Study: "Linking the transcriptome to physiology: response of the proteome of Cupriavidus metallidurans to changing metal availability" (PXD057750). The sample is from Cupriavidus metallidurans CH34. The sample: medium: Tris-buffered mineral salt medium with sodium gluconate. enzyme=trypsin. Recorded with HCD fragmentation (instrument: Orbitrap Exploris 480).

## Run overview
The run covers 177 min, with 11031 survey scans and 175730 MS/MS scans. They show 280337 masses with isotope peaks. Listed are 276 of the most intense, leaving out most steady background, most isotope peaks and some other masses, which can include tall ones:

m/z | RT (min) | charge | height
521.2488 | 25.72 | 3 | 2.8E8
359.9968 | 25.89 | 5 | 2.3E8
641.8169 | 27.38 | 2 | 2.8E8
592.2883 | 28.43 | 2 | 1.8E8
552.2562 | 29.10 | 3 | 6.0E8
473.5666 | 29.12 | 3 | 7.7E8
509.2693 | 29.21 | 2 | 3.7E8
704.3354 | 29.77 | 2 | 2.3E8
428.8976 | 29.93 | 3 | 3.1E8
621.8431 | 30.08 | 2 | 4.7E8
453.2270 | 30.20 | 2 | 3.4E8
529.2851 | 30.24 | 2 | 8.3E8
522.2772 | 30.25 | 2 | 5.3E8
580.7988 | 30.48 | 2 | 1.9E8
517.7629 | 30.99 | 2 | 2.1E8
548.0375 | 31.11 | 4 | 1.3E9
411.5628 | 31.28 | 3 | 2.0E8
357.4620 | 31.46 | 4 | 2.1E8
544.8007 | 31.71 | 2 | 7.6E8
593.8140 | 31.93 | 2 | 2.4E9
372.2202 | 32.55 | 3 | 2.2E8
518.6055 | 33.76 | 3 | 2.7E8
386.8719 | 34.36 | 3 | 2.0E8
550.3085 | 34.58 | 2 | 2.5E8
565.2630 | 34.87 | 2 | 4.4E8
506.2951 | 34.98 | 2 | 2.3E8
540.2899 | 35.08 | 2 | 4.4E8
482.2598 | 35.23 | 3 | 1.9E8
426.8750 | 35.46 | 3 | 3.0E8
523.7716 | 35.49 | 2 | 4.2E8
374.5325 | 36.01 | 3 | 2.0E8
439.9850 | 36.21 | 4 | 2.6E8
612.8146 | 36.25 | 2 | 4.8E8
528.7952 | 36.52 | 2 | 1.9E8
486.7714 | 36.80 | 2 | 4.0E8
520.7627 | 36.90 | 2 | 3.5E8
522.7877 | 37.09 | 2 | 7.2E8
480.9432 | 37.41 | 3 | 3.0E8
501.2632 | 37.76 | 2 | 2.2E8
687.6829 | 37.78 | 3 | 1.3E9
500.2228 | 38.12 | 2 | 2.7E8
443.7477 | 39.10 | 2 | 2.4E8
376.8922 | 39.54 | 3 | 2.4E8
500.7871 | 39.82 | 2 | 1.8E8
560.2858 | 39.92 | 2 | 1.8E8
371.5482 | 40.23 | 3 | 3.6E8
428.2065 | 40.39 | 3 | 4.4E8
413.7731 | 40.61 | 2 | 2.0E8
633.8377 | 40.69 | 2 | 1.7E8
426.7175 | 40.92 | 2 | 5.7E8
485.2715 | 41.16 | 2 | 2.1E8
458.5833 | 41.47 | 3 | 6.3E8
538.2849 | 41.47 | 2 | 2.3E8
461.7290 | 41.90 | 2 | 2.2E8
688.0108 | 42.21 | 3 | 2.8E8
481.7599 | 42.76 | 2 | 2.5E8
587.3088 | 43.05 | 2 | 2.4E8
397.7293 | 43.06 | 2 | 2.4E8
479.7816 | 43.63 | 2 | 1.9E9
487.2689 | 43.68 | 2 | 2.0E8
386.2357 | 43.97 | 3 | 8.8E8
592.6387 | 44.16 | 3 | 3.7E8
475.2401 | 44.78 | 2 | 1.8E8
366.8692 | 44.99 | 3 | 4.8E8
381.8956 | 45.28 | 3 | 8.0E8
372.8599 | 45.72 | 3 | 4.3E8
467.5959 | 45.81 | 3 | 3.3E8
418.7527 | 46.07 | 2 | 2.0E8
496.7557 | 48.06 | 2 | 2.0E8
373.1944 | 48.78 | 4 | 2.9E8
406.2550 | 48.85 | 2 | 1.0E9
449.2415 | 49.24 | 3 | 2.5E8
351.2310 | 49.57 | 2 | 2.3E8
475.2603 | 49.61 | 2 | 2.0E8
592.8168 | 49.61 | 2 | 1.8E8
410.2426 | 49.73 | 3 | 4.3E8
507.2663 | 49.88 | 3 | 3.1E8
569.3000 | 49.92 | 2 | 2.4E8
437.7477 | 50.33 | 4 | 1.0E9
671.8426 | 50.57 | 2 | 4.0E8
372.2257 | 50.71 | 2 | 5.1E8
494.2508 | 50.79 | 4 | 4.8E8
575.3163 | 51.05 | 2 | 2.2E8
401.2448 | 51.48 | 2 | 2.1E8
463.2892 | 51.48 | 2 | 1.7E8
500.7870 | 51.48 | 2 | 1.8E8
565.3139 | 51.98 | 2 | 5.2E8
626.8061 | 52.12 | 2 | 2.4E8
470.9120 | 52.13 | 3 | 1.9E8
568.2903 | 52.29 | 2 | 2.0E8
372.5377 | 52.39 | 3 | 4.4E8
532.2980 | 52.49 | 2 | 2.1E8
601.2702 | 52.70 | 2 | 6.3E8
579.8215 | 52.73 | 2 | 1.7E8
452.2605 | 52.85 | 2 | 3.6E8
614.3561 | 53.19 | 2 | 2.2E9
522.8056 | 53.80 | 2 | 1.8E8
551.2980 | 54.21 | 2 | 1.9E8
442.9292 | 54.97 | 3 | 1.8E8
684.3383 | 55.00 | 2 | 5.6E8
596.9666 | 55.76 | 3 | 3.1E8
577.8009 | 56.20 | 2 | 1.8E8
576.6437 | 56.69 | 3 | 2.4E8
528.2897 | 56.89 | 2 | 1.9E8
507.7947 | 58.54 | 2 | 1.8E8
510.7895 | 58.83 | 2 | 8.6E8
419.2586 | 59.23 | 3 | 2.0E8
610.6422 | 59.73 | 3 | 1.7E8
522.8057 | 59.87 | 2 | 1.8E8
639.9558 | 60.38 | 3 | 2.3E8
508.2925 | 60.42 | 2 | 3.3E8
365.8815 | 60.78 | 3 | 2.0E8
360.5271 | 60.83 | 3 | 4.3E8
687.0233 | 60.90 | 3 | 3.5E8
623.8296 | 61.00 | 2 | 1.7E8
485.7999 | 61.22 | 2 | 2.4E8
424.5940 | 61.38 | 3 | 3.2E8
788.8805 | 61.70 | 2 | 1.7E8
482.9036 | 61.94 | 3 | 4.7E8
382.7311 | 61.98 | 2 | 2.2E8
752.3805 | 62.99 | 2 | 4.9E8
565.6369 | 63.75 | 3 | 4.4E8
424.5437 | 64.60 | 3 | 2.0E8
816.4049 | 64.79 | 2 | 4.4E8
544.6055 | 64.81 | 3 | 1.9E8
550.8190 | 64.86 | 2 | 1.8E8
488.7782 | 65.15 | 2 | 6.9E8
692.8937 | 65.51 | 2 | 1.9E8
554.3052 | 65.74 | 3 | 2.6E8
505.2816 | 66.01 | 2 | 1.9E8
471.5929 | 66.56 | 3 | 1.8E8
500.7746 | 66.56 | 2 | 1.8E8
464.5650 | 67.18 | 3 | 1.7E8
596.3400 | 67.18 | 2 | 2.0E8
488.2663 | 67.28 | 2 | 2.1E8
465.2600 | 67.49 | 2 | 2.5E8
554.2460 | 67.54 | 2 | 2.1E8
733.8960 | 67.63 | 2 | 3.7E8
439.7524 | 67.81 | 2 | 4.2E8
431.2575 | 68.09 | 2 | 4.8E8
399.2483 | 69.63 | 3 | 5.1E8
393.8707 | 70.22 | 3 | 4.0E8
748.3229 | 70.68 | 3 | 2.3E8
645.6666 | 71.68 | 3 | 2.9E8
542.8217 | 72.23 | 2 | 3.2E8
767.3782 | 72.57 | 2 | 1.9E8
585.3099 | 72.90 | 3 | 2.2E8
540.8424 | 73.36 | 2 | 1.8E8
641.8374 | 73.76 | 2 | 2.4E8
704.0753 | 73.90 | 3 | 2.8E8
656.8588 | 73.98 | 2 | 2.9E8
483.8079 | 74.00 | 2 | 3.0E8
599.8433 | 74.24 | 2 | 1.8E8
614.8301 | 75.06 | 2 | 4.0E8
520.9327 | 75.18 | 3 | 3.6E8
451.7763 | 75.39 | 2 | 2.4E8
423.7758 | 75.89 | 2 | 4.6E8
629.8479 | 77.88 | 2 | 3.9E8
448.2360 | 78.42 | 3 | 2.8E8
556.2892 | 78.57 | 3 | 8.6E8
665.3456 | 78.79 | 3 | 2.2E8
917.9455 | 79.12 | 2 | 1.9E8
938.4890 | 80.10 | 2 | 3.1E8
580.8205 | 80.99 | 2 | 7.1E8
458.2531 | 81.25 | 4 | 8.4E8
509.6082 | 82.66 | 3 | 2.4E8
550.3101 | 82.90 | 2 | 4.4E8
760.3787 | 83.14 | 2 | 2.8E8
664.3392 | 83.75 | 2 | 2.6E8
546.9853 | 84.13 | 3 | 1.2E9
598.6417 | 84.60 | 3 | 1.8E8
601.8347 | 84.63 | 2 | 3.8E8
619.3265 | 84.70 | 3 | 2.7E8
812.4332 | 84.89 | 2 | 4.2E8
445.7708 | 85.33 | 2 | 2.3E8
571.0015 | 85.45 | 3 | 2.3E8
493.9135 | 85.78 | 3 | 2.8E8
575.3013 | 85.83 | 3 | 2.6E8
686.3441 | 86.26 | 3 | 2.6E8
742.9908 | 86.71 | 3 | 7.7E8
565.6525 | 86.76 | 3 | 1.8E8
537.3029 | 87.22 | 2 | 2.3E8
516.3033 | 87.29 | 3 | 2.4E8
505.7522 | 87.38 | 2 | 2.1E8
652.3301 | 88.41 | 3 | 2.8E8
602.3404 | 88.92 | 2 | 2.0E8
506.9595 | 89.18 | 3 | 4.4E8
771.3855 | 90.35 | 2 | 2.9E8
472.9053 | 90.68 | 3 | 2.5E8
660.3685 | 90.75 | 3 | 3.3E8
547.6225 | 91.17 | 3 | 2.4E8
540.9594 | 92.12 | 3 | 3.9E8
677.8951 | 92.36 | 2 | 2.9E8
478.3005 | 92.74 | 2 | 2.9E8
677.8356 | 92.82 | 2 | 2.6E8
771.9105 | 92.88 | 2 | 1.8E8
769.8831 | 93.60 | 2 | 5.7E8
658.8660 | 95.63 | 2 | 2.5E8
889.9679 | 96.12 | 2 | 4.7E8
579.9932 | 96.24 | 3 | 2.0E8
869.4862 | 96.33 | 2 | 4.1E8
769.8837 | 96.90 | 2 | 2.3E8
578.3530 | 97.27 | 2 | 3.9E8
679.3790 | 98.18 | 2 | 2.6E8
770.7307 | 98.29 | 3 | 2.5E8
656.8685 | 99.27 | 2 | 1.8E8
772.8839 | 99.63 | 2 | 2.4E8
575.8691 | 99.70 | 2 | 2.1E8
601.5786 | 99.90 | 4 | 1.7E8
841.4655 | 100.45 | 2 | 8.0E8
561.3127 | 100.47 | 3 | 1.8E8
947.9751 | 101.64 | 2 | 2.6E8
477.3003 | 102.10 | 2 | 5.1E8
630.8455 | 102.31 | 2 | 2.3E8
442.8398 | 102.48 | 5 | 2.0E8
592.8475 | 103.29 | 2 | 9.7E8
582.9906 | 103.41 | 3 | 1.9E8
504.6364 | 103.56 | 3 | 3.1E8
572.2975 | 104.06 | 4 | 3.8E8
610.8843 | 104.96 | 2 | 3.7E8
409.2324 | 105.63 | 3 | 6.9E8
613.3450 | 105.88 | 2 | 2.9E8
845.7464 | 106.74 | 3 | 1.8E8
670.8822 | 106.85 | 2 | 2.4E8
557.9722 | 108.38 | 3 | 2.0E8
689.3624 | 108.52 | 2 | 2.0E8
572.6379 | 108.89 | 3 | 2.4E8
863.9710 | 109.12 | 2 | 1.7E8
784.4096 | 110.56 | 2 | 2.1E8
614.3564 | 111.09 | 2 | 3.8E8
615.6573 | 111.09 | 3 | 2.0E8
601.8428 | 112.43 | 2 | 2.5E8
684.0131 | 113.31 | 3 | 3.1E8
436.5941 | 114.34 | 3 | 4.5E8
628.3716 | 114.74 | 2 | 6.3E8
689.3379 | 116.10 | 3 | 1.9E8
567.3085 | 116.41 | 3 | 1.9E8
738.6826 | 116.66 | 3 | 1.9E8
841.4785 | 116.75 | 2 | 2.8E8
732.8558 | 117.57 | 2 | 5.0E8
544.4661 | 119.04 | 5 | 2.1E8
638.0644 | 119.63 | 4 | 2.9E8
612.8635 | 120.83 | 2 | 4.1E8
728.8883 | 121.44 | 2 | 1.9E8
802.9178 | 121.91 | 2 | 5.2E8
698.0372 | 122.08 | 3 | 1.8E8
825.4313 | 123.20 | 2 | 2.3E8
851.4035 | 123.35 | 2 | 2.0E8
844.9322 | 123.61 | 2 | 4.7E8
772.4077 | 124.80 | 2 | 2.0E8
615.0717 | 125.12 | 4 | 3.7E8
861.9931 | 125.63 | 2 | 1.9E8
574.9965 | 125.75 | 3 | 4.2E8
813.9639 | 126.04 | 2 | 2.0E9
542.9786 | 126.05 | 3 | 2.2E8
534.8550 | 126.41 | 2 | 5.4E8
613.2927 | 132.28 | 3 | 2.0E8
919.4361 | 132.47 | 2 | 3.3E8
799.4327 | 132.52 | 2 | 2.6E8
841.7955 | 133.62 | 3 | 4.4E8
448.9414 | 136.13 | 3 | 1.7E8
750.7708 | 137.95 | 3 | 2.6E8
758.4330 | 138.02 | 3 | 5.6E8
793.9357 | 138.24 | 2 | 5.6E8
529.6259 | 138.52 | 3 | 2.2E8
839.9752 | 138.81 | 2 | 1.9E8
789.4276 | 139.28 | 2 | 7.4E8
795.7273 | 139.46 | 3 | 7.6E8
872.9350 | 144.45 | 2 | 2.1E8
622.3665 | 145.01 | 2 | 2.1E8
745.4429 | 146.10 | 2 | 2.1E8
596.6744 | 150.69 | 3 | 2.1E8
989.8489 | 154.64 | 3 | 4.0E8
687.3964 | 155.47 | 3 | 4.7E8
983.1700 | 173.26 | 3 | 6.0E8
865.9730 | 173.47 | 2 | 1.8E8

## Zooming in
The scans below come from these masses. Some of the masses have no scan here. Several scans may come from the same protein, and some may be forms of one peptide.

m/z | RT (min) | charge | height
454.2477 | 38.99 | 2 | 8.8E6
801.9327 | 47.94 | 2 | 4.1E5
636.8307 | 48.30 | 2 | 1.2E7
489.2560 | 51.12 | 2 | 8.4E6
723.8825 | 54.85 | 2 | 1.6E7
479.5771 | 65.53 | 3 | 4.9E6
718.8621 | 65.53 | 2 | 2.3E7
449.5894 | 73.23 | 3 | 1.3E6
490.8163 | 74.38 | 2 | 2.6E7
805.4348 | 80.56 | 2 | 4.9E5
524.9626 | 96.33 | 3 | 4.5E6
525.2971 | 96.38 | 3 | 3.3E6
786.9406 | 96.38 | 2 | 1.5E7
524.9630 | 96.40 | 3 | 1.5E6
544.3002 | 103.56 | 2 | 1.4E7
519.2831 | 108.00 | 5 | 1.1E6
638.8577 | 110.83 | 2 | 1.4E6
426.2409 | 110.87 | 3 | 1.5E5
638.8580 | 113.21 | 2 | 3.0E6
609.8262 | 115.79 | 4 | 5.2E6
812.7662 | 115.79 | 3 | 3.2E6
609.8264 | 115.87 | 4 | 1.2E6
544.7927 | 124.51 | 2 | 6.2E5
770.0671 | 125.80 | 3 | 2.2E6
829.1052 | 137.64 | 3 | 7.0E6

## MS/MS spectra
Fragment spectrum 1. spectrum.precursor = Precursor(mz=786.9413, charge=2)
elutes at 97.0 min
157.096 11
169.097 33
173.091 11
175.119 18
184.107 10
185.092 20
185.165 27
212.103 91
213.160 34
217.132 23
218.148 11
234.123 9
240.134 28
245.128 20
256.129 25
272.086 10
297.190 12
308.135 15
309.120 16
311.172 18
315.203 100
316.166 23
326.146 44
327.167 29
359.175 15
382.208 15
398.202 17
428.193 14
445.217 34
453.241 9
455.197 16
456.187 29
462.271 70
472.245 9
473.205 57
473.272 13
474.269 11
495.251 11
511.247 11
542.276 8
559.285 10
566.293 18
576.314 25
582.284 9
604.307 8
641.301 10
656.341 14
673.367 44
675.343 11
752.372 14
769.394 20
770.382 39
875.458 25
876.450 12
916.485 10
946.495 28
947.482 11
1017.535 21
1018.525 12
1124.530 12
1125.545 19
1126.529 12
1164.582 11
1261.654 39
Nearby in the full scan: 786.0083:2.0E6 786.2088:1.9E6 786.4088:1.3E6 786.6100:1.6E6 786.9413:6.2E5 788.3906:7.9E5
Annotation:
175.119 → y1 +R
875.458 → y9
946.495 → y10 +A
1017.535 → y11 +A
1261.654 → y13 +PF
213.160 → b2 +VI
185.165 → a2
Interpretation: VIVPFAAGGTTDVVAR
Match confidence: highly likely

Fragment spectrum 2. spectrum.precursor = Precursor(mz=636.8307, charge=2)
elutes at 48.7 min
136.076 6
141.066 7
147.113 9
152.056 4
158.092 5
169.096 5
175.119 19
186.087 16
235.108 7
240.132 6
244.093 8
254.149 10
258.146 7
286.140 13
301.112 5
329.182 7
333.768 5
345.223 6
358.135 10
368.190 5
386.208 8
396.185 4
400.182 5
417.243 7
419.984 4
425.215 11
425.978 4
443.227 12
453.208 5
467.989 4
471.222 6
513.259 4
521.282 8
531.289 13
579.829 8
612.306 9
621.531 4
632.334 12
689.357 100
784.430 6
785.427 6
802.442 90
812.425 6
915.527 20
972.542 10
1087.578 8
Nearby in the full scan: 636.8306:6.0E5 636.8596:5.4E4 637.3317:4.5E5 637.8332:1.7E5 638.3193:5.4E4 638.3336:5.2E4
Annotation:
175.119 → y1 +R
345.223 → y3 +VA
531.289 → y5 +GE
632.334 → y6 +T
689.357 → y7 +G
802.442 → y8 +I
915.527 → y9 +I
972.542 → y10 +G
1087.578 → y11 +N(+0.98)
186.087 → b3 +GGA
301.112 → b4 +N(+0.98)
358.135 → b5 +G
471.222 → b6 +I
784.430 → y8-H2O
453.208 → b6-H2O
158.092 → a3
443.227 → a6
244.093 → internal GAN(+0.98)
286.140 → internal N(+0.98)GI
329.182 → internal IGTG
Interpretation: GGAN(+0.98)GIIGTGEVAR
Match confidence: almost certain

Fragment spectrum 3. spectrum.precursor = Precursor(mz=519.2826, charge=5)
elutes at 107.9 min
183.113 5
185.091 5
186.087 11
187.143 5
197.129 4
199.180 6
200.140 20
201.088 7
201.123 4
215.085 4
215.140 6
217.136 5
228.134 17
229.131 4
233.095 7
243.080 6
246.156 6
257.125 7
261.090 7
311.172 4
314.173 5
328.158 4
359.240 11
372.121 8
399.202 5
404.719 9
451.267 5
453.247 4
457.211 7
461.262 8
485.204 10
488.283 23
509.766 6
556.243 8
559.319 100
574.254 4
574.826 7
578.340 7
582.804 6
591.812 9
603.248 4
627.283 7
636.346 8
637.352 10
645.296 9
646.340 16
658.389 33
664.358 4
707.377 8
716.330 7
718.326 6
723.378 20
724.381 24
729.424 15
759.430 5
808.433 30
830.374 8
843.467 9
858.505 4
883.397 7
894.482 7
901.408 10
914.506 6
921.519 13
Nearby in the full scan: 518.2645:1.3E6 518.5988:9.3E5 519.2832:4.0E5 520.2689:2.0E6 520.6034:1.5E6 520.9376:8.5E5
Annotation:
578.340 → y4
707.377 → y5 +E
808.433 → y6 +T
404.719 → y6(2+)
921.519 → y7 +I
461.262 → y7(2+)
574.826 → y9(2+) +NL
200.140 → b2 +KA
183.113 → b2-NH3
591.812 → b13-H2O(2+)
Interpretation: KADKPLAASSGSSMINLITEQFKR
Match confidence: highly likely
Probably co-isolated: EMEIAAANAVAELAR, charge 3, m/z 520.27; its peaks: y2 246.156, b2 261.090, y3 359.240, y4 488.283, y5 559.319, b5 574.254, b6 645.296, y6 658.389, b7 716.330, y7 729.424, b8 830.374, y8 843.467, b9 901.408, y9 914.506

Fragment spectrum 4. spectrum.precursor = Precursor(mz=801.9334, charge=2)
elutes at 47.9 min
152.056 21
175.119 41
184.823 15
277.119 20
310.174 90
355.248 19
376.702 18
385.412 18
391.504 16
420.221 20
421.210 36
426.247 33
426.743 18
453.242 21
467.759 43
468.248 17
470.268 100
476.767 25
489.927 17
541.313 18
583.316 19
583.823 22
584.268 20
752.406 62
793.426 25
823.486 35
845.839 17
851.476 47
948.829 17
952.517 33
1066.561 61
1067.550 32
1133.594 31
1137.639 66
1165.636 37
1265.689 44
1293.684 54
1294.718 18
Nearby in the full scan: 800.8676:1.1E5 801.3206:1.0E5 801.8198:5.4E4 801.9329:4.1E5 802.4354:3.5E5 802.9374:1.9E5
Annotation:
310.174 → y2 +YK
1133.594 → y10
355.248 → b3 +RVV
470.268 → b4 +D
541.313 → b5 +A
752.406 → b7 +PN
376.702 → b7(2+)
851.476 → b8 +V
426.247 → b8(2+)
952.517 → b9 +T
476.767 → b9(2+)
1066.561 → b10 +N
1165.636 → b11 +V
583.316 → b11(2+)
1293.684 → b12 +Q
420.221 → y3-H2O
421.210 → y3-NH3
453.242 → b4-NH3
467.759 → b9-H2O(2+)
468.248 → b9-NH3(2+)
1137.639 → a11
1265.689 → a12
793.426 → parent-NH3(2+)
583.823 → b11(2+) iso1
Interpretation: RVVDAPNVTNVQYK
Match confidence: almost certain

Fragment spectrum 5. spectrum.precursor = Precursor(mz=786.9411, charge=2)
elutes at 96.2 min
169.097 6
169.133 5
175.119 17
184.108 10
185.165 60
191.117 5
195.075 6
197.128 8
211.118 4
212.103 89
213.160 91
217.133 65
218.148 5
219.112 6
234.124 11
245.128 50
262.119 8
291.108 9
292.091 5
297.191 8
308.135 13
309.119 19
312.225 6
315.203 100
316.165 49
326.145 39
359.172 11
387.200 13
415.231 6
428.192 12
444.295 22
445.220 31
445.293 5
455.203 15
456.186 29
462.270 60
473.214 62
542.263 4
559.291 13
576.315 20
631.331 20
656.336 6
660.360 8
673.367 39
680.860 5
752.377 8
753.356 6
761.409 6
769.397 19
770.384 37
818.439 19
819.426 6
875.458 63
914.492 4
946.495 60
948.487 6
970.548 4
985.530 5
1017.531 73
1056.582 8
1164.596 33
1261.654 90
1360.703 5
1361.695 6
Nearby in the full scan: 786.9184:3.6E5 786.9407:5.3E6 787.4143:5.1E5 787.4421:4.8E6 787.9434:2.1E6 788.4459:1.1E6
Same precursor as scan 1. Recurring here: scan 1's b2, y1, y9, y10, y11 and y13.
Annotation:
175.119 → y1 +R
444.295 → y4 +VVA
660.360 → y6 +TD
761.409 → y7 +T
818.439 → y8 +G
875.458 → y9 +G
946.495 → y10 +A
1017.531 → y11 +A
1164.596 → y12 +F
1261.654 → y13 +P
631.331 → y13(2+)
1360.703 → y14 +V
680.860 → y14(2+)
213.160 → b2 +VI
312.225 → b3 +V
185.165 → a2
316.165 → internal PFA
387.200 → internal PFAA
415.231 → internal VPFA
1361.695 → y14 iso1
Interpretation: VIVPFAAGGTTDVVAR
Match confidence: almost certain

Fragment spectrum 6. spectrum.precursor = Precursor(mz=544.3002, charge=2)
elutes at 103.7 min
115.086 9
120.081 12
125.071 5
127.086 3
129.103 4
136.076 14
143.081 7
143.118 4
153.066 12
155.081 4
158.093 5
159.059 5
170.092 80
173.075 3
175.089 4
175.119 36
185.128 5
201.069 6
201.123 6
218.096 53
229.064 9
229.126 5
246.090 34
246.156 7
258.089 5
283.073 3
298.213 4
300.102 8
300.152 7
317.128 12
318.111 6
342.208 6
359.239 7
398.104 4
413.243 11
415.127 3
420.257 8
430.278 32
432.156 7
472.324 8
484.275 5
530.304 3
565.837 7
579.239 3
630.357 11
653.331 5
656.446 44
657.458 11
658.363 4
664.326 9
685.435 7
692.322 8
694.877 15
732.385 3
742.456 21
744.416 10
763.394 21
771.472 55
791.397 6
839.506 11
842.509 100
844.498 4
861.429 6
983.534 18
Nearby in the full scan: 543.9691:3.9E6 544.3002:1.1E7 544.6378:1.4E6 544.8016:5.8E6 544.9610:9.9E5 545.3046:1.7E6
Annotation:
175.119 → y1 +R
246.156 → y2 +A
359.239 → y3 +L
430.278 → y4 +A
656.446 → y6 +LI
771.472 → y7 +D
842.509 → y8 +A
246.090 → b2 +NM
317.128 → b3 +A
432.156 → b4 +D
158.093 → y1-NH3
229.064 → b2-NH3
300.102 → b3-NH3
415.127 → b4-NH3
218.096 → a2
185.128 → internal IA
298.213 → internal LIA
318.111 → internal MAD
413.243 → internal ADLI
Interpretation: NMADLIALAR
Match confidence: almost certain

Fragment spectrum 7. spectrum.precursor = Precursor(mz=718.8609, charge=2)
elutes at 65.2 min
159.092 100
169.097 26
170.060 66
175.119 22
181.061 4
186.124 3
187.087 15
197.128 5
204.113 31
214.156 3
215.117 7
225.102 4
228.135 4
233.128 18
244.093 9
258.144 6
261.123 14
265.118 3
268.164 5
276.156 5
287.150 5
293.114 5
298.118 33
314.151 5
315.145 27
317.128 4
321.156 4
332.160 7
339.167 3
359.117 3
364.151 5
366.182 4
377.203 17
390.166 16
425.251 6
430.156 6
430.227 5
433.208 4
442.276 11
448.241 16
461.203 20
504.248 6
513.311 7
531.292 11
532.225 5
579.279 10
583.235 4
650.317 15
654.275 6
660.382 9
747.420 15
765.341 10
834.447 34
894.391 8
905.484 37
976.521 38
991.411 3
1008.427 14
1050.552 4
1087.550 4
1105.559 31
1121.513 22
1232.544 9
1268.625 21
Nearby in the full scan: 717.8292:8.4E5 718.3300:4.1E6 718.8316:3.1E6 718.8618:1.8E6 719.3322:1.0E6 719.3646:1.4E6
Annotation:
175.119 → y1 +R
442.276 → y4 +PVA
513.311 → y5 +A
660.382 → y6 +F
747.420 → y7 +S
834.447 → y8 +S
905.484 → y9 +A
976.521 → y10 +A
1105.559 → y11 +E
1268.625 → y12 +Y
169.097 → b2 +AP
332.160 → b3 +Y
461.203 → b4 +E
425.251 → y4-NH3
1087.550 → y11-H2O
314.151 → b3-H2O
433.208 → a4
268.164 → internal APV
364.151 → internal YEA
390.166 → internal PYE
Interpretation: APYEAASSFAPVAR
Match confidence: almost certain
Probably co-isolated: WQLNEDAMATEK, charge 2, m/z 718.33; its peaks: y2 276.156, b2 315.145, y3 377.203, y4 448.241, y5 579.279, y6 650.317, y7 765.341, y8 894.391, y9 1008.427, y10 1121.513

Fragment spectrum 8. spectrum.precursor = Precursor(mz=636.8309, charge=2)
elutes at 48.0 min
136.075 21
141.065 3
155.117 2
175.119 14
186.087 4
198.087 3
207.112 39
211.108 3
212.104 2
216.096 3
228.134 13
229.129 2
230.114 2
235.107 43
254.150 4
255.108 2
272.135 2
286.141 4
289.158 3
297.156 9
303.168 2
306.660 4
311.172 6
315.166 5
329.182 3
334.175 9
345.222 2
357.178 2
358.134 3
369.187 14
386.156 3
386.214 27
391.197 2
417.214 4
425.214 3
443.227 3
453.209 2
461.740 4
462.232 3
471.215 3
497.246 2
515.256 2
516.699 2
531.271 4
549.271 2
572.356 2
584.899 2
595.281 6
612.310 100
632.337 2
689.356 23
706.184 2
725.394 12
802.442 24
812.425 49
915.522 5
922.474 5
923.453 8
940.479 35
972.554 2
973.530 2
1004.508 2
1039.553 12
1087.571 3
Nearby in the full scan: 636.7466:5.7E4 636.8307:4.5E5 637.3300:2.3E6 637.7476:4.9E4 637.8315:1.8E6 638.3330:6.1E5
The same precursor as scan 2. Shared peaks include that scan's y1, y3, y6, y7, y8, y9, y10 and y11.
Annotation:
175.119 → y1 +R
345.222 → y3 +VA
632.337 → y6 +TGE
689.356 → y7 +G
802.442 → y8 +I
915.522 → y9 +I
972.554 → y10 +G
1087.571 → y11 +N(+0.98)
186.087 → b3 +GGA
358.134 → b5 +N(+0.98)G
471.215 → b6 +I
229.129 → y2-NH3
453.209 → b6-H2O
443.227 → a6
Interpretation: GGAN(+0.98)GIIGTGEVAR
Match confidence: almost certain

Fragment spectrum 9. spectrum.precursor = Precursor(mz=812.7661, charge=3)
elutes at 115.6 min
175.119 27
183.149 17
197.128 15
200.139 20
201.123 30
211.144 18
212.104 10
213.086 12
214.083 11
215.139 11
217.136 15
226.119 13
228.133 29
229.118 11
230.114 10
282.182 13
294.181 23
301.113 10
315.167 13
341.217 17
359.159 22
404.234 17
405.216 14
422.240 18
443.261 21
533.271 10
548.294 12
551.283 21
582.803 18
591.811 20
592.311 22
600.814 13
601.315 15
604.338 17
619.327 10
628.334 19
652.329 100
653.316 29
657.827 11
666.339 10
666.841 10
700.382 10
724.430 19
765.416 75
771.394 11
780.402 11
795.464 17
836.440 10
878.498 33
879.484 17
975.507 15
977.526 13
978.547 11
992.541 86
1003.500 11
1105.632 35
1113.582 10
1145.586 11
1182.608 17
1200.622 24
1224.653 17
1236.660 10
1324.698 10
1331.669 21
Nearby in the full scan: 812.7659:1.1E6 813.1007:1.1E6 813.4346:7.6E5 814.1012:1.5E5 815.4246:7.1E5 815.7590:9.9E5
Relative to scan 3, the neutral mass is about 156.10 Da lighter. Recurring here: that scan's b2. Moved by the same mass: scan 3's y4 to 422.240 (y3 here), y5 to 551.283 (y4 here), y6 to 652.329 (y5 here), y7 to 765.416 (y6 here).
Annotation:
294.181 → y2 +FK
422.240 → y3 +Q
551.283 → y4 +E
652.329 → y5 +T
765.416 → y6 +I
878.498 → y7 +L
992.541 → y8 +N
1105.632 → y9 +I
1236.660 → y10 +M
200.139 → b2 +KA
315.167 → b3 +D
443.261 → b4 +K
724.430 → b7 +PLA
795.464 → b8 +A
1113.582 → b12
1200.622 → b13 +S
600.814 → b13(2+)
1331.669 → b14 +M
666.339 → b14(2+)
836.440 → b17(2+) +INL
1145.586 → b22(2+)
405.216 → y3-NH3
533.271 → y4-H2O
975.507 → y8-NH3
548.294 → b12-H2O(2+)
1182.608 → b13-H2O
591.811 → b13-H2O(2+)
657.827 → b14-NH3(2+)
183.149 → internal PL-CO
197.128 → internal IT-H2O
211.144 → internal PL
212.104 → internal AAS-H2O
215.139 → internal IT
228.133 → internal IN
230.114 → internal AAS
282.182 → internal PLA
341.217 → internal INL
592.311 → b13-H2O(2+) iso1
601.315 → b13(2+) iso1
666.841 → b14(2+) iso1
Interpretation: KADKPLAASSGSSMINLITEQFK
Match confidence: almost certain

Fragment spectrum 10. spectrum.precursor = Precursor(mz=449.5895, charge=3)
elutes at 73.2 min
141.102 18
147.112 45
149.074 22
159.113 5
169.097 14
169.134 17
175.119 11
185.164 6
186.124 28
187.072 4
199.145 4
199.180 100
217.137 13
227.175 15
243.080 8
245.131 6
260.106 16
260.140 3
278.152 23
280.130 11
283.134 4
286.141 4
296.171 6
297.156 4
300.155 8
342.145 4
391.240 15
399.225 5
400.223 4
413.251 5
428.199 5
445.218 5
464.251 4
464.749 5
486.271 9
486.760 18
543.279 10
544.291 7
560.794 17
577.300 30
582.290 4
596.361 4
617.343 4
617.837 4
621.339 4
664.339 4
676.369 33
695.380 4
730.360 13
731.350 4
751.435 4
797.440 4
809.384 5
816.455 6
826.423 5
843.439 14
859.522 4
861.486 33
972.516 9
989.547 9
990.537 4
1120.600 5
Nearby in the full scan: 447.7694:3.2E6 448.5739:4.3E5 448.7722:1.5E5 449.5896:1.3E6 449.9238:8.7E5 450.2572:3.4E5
Annotation:
147.112 → y1 +K
278.152 → y2 +M
391.240 → y3 +L
577.300 → y5 +GE
676.369 → y6 +V
861.486 → y7 +K(+57.02)
989.547 → y8 +Q
1120.600 → y9 +M
560.794 → y9(2+)
617.343 → y10(2+) +I
227.175 → b2 +LI
486.271 → b4 +MQ
972.516 → y8-NH3
486.760 → y8-NH3(2+)
199.180 → a2
187.072 → internal GE
217.137 → internal IM-CO
245.131 → internal IM
260.106 → internal MQ
286.141 → internal VGE
300.155 → internal GEL
399.225 → internal VGEL
413.251 → internal QK(+57.02)V
544.291 → internal MQK(+57.02)V
Interpretation: LIMQK(+57.02)VGELMK
Match confidence: more likely than not

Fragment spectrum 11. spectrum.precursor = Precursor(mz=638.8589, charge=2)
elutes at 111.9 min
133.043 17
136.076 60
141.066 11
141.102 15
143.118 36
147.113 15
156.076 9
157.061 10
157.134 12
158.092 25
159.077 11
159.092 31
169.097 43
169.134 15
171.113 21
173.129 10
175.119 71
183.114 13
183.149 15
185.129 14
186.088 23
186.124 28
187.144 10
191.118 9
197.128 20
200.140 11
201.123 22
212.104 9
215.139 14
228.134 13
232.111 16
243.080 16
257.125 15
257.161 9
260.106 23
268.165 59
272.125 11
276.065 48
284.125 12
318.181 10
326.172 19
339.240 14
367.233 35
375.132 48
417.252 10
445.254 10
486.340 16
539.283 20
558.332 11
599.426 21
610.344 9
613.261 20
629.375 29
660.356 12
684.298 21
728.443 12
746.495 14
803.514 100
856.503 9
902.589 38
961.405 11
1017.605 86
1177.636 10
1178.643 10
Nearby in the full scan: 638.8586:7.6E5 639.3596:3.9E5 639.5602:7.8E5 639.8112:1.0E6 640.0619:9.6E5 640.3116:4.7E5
Annotation:
175.119 → y1 +R
486.340 → y4 +VIV
599.426 → y5 +I
746.495 → y6 +F
803.514 → y7 +G
902.589 → y8 +V
1017.605 → y9 +D
1177.636 → y10 +C(+57.02)
260.106 → b2 +VC(+57.02)
375.132 → b3 +D
158.092 → y1-NH3
257.161 → y2-NH3
232.111 → a2
272.125 → internal DVG
318.181 → internal GFI
417.252 → internal VGFI
133.043 → imm C(cam)
1178.643 → y10 iso1
Interpretation: VC(+57.02)DVGFIVIVR
Match confidence: almost certain

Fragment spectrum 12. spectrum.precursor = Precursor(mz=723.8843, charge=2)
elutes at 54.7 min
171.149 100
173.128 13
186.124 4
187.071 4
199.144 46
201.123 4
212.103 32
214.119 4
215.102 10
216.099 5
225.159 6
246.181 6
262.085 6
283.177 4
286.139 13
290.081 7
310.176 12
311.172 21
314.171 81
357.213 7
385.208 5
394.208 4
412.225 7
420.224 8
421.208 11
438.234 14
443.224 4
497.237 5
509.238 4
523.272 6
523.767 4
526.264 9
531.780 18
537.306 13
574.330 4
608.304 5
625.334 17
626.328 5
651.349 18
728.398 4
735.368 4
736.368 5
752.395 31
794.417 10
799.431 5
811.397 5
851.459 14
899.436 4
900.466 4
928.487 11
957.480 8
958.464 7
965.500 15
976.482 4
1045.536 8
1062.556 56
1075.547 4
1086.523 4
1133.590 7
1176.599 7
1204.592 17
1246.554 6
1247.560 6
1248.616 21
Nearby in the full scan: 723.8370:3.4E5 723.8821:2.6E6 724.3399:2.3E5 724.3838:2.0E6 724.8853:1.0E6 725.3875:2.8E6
Relative to scan 4, this peptide measures about 156.10 Da lighter. Shared peaks include scan 4's y2 and y10. Moved by the same mass: scan 4's b3 to 199.144 (b2 here), b4 to 314.171 (b3 here), b5 to 385.208 (b4 here).
Annotation:
310.176 → y2 +YK
438.234 → y3 +Q
537.306 → y4 +V
651.349 → y5 +N
752.395 → y6 +T
851.459 → y7 +V
965.500 → y8 +N
1062.556 → y9 +P
531.780 → y9(2+)
1133.590 → y10 +A
1248.616 → y11 +D
199.144 → b2 +VV
314.171 → b3 +D
385.208 → b4 +A
420.224 → y3-H2O
421.208 → y3-NH3
735.368 → y6-NH3
1045.536 → y9-NH3
523.272 → y9-NH3(2+)
171.149 → a2
357.213 → a4
173.128 → internal VT-CO
186.124 → internal NV-CO
187.071 → internal DA
201.123 → internal VT
212.103 → internal PN
214.119 → internal NV
215.102 → internal VD
216.099 → internal TN
286.139 → internal VDA
311.172 → internal PNV
443.224 → internal TNVQ
526.264 → internal PNVTN
Interpretation: VVDAPNVTNVQYK
Match confidence: almost certain

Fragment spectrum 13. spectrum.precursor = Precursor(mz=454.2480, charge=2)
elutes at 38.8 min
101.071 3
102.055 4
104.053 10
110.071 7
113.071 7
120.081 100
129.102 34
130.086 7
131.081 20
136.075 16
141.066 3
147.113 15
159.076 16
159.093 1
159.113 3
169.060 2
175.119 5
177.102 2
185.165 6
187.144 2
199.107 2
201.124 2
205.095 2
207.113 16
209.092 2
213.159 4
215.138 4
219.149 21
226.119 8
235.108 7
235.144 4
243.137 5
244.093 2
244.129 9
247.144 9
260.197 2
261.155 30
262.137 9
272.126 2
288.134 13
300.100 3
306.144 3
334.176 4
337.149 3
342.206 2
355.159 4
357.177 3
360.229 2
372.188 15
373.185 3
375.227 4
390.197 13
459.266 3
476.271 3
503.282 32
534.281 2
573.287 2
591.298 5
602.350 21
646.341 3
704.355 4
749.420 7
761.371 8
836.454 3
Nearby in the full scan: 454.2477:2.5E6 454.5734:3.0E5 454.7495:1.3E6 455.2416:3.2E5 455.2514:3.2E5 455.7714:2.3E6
Annotation:
147.113 → y1 +K
261.155 → y2 +N
390.197 → y3 +E
503.282 → y4 +I
602.350 → y5 +V
749.420 → y6 +F
836.454 → y7 +S
159.076 → b2 +AS
306.144 → b3 +F
129.102 → y1-H2O
130.086 → y1-NH3
244.129 → y2-NH3
372.188 → y3-H2O
243.137 → y4-H2O(2+)
141.066 → b2-H2O
288.134 → b3-H2O
131.081 → a2
185.165 → internal VI-CO
207.113 → internal SF-CO
213.159 → internal VI
219.149 → internal FV-CO
235.108 → internal SF
244.093 → internal EN
247.144 → internal FV
334.176 → internal SFV
357.177 → internal IEN
360.229 → internal FVI
102.055 → imm E
120.081 → imm F
Interpretation: ASFVIENK
Match confidence: almost certain

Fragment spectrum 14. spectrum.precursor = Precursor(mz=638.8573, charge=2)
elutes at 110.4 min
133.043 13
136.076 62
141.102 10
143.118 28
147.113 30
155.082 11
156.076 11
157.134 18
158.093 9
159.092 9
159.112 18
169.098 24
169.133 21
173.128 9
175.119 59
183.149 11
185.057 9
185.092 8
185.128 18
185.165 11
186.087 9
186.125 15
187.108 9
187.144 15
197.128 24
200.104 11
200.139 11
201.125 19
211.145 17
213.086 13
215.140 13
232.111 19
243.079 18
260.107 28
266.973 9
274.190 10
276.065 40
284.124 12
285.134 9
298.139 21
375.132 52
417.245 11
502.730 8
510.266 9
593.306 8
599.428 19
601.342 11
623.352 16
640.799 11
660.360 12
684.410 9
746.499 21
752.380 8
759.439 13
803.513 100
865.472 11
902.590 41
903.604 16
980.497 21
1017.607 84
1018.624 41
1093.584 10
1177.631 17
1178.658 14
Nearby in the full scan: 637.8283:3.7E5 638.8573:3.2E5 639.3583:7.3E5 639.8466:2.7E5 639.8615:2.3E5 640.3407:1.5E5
Same precursor as scan 11, but 2 min earlier. The peaks in common include that scan's b3, y1, y5, y6, y7, y8, y9 and y10.
Annotation:
175.119 → y1 +R
274.190 → y2 +V
599.428 → y5 +IVI
746.499 → y6 +F
803.513 → y7 +G
902.590 → y8 +V
1017.607 → y9 +D
1177.631 → y10 +C(+57.02)
260.107 → b2 +VC(+57.02)
375.132 → b3 +D
158.093 → y1-NH3
232.111 → a2
133.043 → imm C(cam)
Interpretation: VC(+57.02)DVGFIVIVR
Match confidence: almost certain

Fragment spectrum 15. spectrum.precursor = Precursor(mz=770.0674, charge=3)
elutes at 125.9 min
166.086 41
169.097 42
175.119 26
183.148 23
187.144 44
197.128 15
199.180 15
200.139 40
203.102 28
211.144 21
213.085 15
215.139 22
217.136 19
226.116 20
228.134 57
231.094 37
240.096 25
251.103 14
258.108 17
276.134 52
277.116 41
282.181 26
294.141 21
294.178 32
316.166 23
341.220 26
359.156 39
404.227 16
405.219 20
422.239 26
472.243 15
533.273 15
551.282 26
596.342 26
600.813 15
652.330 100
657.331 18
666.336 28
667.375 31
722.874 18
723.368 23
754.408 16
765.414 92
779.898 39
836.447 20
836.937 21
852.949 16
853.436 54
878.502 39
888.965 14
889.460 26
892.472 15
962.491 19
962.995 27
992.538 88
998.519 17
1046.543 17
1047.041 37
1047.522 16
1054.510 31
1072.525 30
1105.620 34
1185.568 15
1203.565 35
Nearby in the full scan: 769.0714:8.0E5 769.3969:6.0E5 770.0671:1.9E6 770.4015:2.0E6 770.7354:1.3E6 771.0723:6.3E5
Relative to scan 9, the neutral mass is about 128.10 Da lighter. The peaks in common include that scan's y2, y3, y4, y5, y6, y7, y8 and y9. Moved by the same mass: that scan's b7 to 596.342 (b6 here), b8 to 667.375 (b7 here), b13 to 1072.525 (b12 here), b14 to 1203.565 (b13 here).
Annotation:
294.178 → y2 +FK
422.239 → y3 +Q
551.282 → y4 +E
652.330 → y5 +T
765.414 → y6 +I
878.502 → y7 +L
992.538 → y8 +N
1105.620 → y9 +I
596.342 → b6
667.375 → b7 +A
754.408 → b8 +S
1072.525 → b12
1203.565 → b13 +M
404.227 → y3-H2O
533.273 → y4-H2O
1054.510 → b12-H2O
282.181 → internal PLA
341.220 → internal INL
359.156 → internal TEQ
472.243 → internal ITEQ
Interpretation: ADKPLAASSGSSMINLITEQFK
Match confidence: almost certain

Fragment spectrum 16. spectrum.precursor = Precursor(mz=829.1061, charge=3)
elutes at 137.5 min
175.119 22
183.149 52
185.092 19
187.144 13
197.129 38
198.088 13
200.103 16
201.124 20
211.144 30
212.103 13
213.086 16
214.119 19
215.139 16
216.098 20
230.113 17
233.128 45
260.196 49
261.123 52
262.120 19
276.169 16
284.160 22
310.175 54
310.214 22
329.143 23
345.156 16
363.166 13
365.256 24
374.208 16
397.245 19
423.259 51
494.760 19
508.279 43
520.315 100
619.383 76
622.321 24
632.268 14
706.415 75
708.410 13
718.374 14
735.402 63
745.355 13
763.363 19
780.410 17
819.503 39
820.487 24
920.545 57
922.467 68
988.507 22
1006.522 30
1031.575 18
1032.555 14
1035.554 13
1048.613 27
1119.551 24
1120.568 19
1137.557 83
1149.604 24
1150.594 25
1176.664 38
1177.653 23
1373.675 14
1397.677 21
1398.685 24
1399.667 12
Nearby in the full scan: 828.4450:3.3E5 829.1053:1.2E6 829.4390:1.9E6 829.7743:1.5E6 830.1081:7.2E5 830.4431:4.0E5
Annotation:
310.175 → y2 +YK
423.259 → y3 +I
619.383 → y5 +PV
706.415 → y6 +S
819.503 → y7 +L
920.545 → y8 +T
1048.613 → y9 +Q
1176.664 → y11 +GA
214.119 → b3 +AAA
329.143 → b4 +D
763.363 → b8
1137.557 → b11 +LFN
1031.575 → y9-NH3
632.268 → b7-H2O
745.355 → b8-H2O
1119.551 → b11-H2O
200.103 → internal AGA
212.103 → internal TAG-H2O
230.113 → internal TAG
284.160 → internal SPV
310.214 → internal PVI
345.156 → internal FNT-H2O
363.166 → internal FNT
397.245 → internal LSPV
Interpretation: AAADGYTLLFNTAGAQTLSPVIYK
Match confidence: almost certain

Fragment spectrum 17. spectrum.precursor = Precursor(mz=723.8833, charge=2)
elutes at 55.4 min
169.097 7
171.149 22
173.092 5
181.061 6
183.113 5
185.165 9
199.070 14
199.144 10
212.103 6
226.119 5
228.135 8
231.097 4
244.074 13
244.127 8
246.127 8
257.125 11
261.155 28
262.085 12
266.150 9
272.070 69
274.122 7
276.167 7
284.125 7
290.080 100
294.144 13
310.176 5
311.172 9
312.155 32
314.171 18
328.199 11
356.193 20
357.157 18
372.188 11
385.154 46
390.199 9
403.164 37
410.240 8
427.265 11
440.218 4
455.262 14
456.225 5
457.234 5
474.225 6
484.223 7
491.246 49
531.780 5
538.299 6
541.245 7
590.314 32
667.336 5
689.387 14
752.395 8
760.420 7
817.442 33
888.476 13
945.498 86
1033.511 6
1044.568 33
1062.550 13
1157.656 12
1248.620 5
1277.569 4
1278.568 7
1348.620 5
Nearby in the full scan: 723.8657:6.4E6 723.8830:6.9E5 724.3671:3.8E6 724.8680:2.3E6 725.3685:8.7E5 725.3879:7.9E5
Same precursor as scan 12. The peaks in common include that scan's b2, b3, y2, y6, y9, y9(2+) and y11.
Annotation:
310.176 → y2 +YK
752.395 → y6
1062.550 → y9 +PNV
531.780 → y9(2+)
1248.620 → y11 +DA
199.144 → b2 +VV
314.171 → b3 +D
171.149 → a2
Interpretation: VVDAPNVTNVQYK
Match confidence: highly likely
Probably co-isolated: EC(+57.02)LVGAGAVVTENK, charge 2, m/z 723.87; its peaks: y2 261.155, b2 290.080, y3 390.199, b3 403.164, y4 491.246, y5 590.314, y6 689.387, y7 760.420, y8 817.442, y9 888.476, y10 945.498, y11 1044.568, y12 1157.656

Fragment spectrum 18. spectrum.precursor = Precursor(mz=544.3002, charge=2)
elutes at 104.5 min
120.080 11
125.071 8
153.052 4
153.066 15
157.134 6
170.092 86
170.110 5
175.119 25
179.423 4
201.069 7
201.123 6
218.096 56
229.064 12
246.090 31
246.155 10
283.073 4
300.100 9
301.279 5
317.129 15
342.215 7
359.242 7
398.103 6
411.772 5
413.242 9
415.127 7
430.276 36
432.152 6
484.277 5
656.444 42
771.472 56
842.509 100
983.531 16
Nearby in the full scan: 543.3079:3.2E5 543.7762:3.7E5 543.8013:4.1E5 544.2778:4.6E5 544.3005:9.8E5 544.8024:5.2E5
Same precursor as scan 6. The peaks in common include that scan's b4, y1, y2, y3, y4, y6, y7 and y8.
Annotation:
175.119 → y1 +R
246.155 → y2 +A
359.242 → y3 +L
430.276 → y4 +A
656.444 → y6 +LI
771.472 → y7 +D
842.509 → y8 +A
246.090 → b2 +NM
317.129 → b3 +A
432.152 → b4 +D
342.215 → y3-NH3
413.242 → y8-NH3(2+)
229.064 → b2-NH3
300.100 → b3-NH3
415.127 → b4-NH3
218.096 → a2
Interpretation: NMADLIALAR
Match confidence: almost certain

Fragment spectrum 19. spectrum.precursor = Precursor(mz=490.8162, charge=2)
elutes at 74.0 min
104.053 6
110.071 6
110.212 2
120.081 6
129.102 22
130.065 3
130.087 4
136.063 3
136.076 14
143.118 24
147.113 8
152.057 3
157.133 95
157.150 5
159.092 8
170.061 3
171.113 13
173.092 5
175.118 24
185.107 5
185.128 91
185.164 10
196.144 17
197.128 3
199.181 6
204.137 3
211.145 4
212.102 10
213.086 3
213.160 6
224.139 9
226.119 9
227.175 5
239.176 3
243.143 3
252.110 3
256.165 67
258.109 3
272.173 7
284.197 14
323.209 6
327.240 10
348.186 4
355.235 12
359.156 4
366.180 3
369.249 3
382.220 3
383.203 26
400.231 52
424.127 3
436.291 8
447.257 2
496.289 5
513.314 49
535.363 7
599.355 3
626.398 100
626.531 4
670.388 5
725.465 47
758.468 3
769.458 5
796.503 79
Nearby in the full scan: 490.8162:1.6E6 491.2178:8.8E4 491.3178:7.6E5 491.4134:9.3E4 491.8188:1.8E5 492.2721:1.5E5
Annotation:
175.118 → y1 +R
400.231 → y3 +PQ
513.314 → y4 +L
626.398 → y5 +I
725.465 → y6 +V
796.503 → y7 +A
185.128 → b2 +AL
256.165 → b3 +A
355.235 → b4 +V
382.220 → y3-H2O
383.203 → y3-NH3
496.289 → y4-NH3
157.133 → a2
327.240 → a4
143.118 → internal AV-CO
171.113 → internal AV
185.164 → internal VI-CO
199.181 → internal IL-CO
211.145 → internal LP
213.160 → internal VI
226.119 → internal PQ
227.175 → internal IL
284.197 → internal LAV
Interpretation: ALAVILPQR
Match confidence: almost certain

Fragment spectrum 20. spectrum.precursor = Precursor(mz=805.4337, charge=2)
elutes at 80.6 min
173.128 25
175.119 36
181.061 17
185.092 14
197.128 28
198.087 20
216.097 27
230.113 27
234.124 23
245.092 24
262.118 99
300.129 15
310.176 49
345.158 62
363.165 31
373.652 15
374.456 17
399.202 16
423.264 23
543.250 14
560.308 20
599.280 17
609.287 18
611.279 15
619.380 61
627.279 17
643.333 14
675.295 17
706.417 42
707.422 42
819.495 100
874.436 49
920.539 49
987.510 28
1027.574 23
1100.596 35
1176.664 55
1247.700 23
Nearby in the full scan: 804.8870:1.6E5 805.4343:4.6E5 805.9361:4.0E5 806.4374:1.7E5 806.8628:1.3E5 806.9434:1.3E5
Compared with scan 16, the neutral mass is about 875.44 Da lighter. The peaks in common include that scan's y2, y3, y5, y6, y7, y8 and y11. Moved by the same mass: that scan's b11 to 262.118 (b2 here).
Annotation:
310.176 → y2 +YK
423.264 → y3 +I
619.380 → y5 +PV
706.417 → y6 +S
819.495 → y7 +L
920.539 → y8 +T
1176.664 → y11 +GAQ
1247.700 → y12 +A
262.118 → b2 +FN
363.165 → b3 +T
245.092 → b2-NH3
345.158 → b3-H2O
234.124 → a2
185.092 → internal SP
197.128 → internal PV
198.087 → internal NT-H2O
216.097 → internal NT
230.113 → internal QT
Interpretation: FNTAGAQTLSPVIYK
Match confidence: almost certain

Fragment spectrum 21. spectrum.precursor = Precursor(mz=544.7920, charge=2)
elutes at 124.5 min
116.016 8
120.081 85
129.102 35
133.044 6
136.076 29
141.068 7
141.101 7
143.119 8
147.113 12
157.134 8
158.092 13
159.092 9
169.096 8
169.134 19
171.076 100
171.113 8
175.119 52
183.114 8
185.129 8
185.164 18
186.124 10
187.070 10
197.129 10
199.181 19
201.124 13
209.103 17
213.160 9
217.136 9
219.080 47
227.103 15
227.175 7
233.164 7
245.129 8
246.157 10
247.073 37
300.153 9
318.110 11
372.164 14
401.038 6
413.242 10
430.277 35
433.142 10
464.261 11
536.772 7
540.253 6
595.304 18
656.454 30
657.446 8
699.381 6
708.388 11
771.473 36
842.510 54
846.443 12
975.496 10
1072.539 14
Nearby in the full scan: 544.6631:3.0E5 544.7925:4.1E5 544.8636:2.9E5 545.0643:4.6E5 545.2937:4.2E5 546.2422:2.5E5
Against scan 6, the neutral mass is about 0.98 Da heavier. The peaks in common include that scan's y1, y2, y4, y7 and y8. Moved by the same mass: scan 6's b2 to 247.073, b3 to 318.110, b4 to 433.142.
Annotation:
175.119 → y1 +R
246.157 → y2 +A
430.277 → y4 +AL
771.473 → y7 +DLI
842.510 → y8 +A
247.073 → b2 +N(+0.98)M
318.110 → b3 +A
433.142 → b4 +D
158.092 → y1-NH3
413.242 → y8-NH3(2+)
219.080 → a2
300.153 → internal ADL
Interpretation: N(+0.98)MADLIALAR
Match confidence: almost certain

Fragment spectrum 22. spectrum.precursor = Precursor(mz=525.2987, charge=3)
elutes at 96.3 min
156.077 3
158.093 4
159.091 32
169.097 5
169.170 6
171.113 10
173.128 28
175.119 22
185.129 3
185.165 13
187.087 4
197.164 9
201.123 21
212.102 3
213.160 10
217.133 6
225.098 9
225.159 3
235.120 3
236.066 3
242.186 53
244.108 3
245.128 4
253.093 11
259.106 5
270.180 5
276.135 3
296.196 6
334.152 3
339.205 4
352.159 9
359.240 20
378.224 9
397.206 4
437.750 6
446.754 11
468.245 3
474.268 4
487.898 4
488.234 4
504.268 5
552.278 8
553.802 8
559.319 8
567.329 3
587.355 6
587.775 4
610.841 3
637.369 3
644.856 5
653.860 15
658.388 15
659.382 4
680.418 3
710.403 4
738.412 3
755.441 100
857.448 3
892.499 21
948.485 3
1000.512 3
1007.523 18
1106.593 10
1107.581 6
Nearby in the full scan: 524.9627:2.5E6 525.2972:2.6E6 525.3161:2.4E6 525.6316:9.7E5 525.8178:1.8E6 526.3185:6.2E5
Annotation: -
Interpretation: no confident match

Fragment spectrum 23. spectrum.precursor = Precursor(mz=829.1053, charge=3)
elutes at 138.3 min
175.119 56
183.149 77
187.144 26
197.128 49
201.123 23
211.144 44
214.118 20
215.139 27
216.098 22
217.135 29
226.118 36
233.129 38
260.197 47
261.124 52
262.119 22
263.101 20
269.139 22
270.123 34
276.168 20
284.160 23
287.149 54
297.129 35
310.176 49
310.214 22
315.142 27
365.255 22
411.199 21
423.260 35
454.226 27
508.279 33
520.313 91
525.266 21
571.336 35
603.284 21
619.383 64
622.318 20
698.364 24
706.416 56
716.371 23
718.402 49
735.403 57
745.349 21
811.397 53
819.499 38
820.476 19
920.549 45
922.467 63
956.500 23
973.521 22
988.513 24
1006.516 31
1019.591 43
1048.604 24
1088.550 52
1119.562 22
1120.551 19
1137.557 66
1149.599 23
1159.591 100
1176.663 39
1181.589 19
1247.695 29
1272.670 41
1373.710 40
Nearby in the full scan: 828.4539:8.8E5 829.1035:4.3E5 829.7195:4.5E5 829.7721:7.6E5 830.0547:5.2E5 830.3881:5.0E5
Same precursor as scan 16. Shared peaks include scan 16's y2, y3, y5, y6, y7, y8, y9 and y11.
Annotation:
310.176 → y2 +YK
423.260 → y3 +I
619.383 → y5 +PV
706.416 → y6 +S
819.499 → y7 +L
920.549 → y8 +T
1048.604 → y9 +Q
1176.663 → y11 +GA
1247.695 → y12 +A
214.118 → b3 +AAA
1137.557 → b11
745.349 → b8-H2O
284.160 → internal SPV
310.214 → internal PVI
Interpretation: AAADGYTLLFNTAGAQTLSPVIYK
Match confidence: highly likely

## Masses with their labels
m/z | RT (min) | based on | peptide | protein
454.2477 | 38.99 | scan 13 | ASFVIENK | bug
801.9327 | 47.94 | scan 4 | RVVDAPNVTNVQYK | bug
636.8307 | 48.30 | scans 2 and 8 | GGAN(+0.98)GIIGTGEVAR | bug
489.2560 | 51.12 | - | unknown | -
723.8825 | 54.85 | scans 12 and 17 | VVDAPNVTNVQYK | bug
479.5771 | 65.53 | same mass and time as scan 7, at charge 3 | APYEAASSFAPVAR | bug
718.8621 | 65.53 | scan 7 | APYEAASSFAPVAR | bug
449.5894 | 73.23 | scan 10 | LIMQK(+57.02)VGELMK (uncertain) | bug, if the peptide is right
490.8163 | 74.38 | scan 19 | ALAVILPQR | bug
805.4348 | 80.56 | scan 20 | FNTAGAQTLSPVIYK | bug
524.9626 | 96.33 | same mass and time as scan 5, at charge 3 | VIVPFAAGGTTDVVAR | bug
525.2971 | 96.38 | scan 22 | unknown | -
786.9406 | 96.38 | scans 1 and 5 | VIVPFAAGGTTDVVAR | bug
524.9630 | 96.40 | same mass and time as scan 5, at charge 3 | VIVPFAAGGTTDVVAR | bug
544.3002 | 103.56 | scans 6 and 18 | NMADLIALAR | bug
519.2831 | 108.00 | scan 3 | KADKPLAASSGSSMINLITEQFKR | bug
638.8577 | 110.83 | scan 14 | VC(+57.02)DVGFIVIVR | bug
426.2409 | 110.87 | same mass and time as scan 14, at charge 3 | VC(+57.02)DVGFIVIVR | bug
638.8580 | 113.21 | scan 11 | VC(+57.02)DVGFIVIVR | bug
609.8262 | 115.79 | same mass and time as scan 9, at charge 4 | KADKPLAASSGSSMINLITEQFK | bug
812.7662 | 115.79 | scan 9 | KADKPLAASSGSSMINLITEQFK | bug
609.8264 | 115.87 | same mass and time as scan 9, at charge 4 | KADKPLAASSGSSMINLITEQFK | bug
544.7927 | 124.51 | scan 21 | N(+0.98)MADLIALAR | bug
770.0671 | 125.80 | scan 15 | ADKPLAASSGSSMINLITEQFK | bug
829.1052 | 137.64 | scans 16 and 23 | AAADGYTLLFNTAGAQTLSPVIYK | bug

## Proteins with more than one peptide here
- Scans 1, 2, 3, 4, 5, 6, 7, 8, 9, 11, 12, 13, 14, 15, 16, 17, 18, 19, 20, 21 and 23: 14 peptides of Extra-cytoplasmic solute receptor protein (bug, Q1LBK1). These scans cover residues 41-56, 68-138, 145-191 and 225-233 of its 329 residues. Scan 10 may belong here too.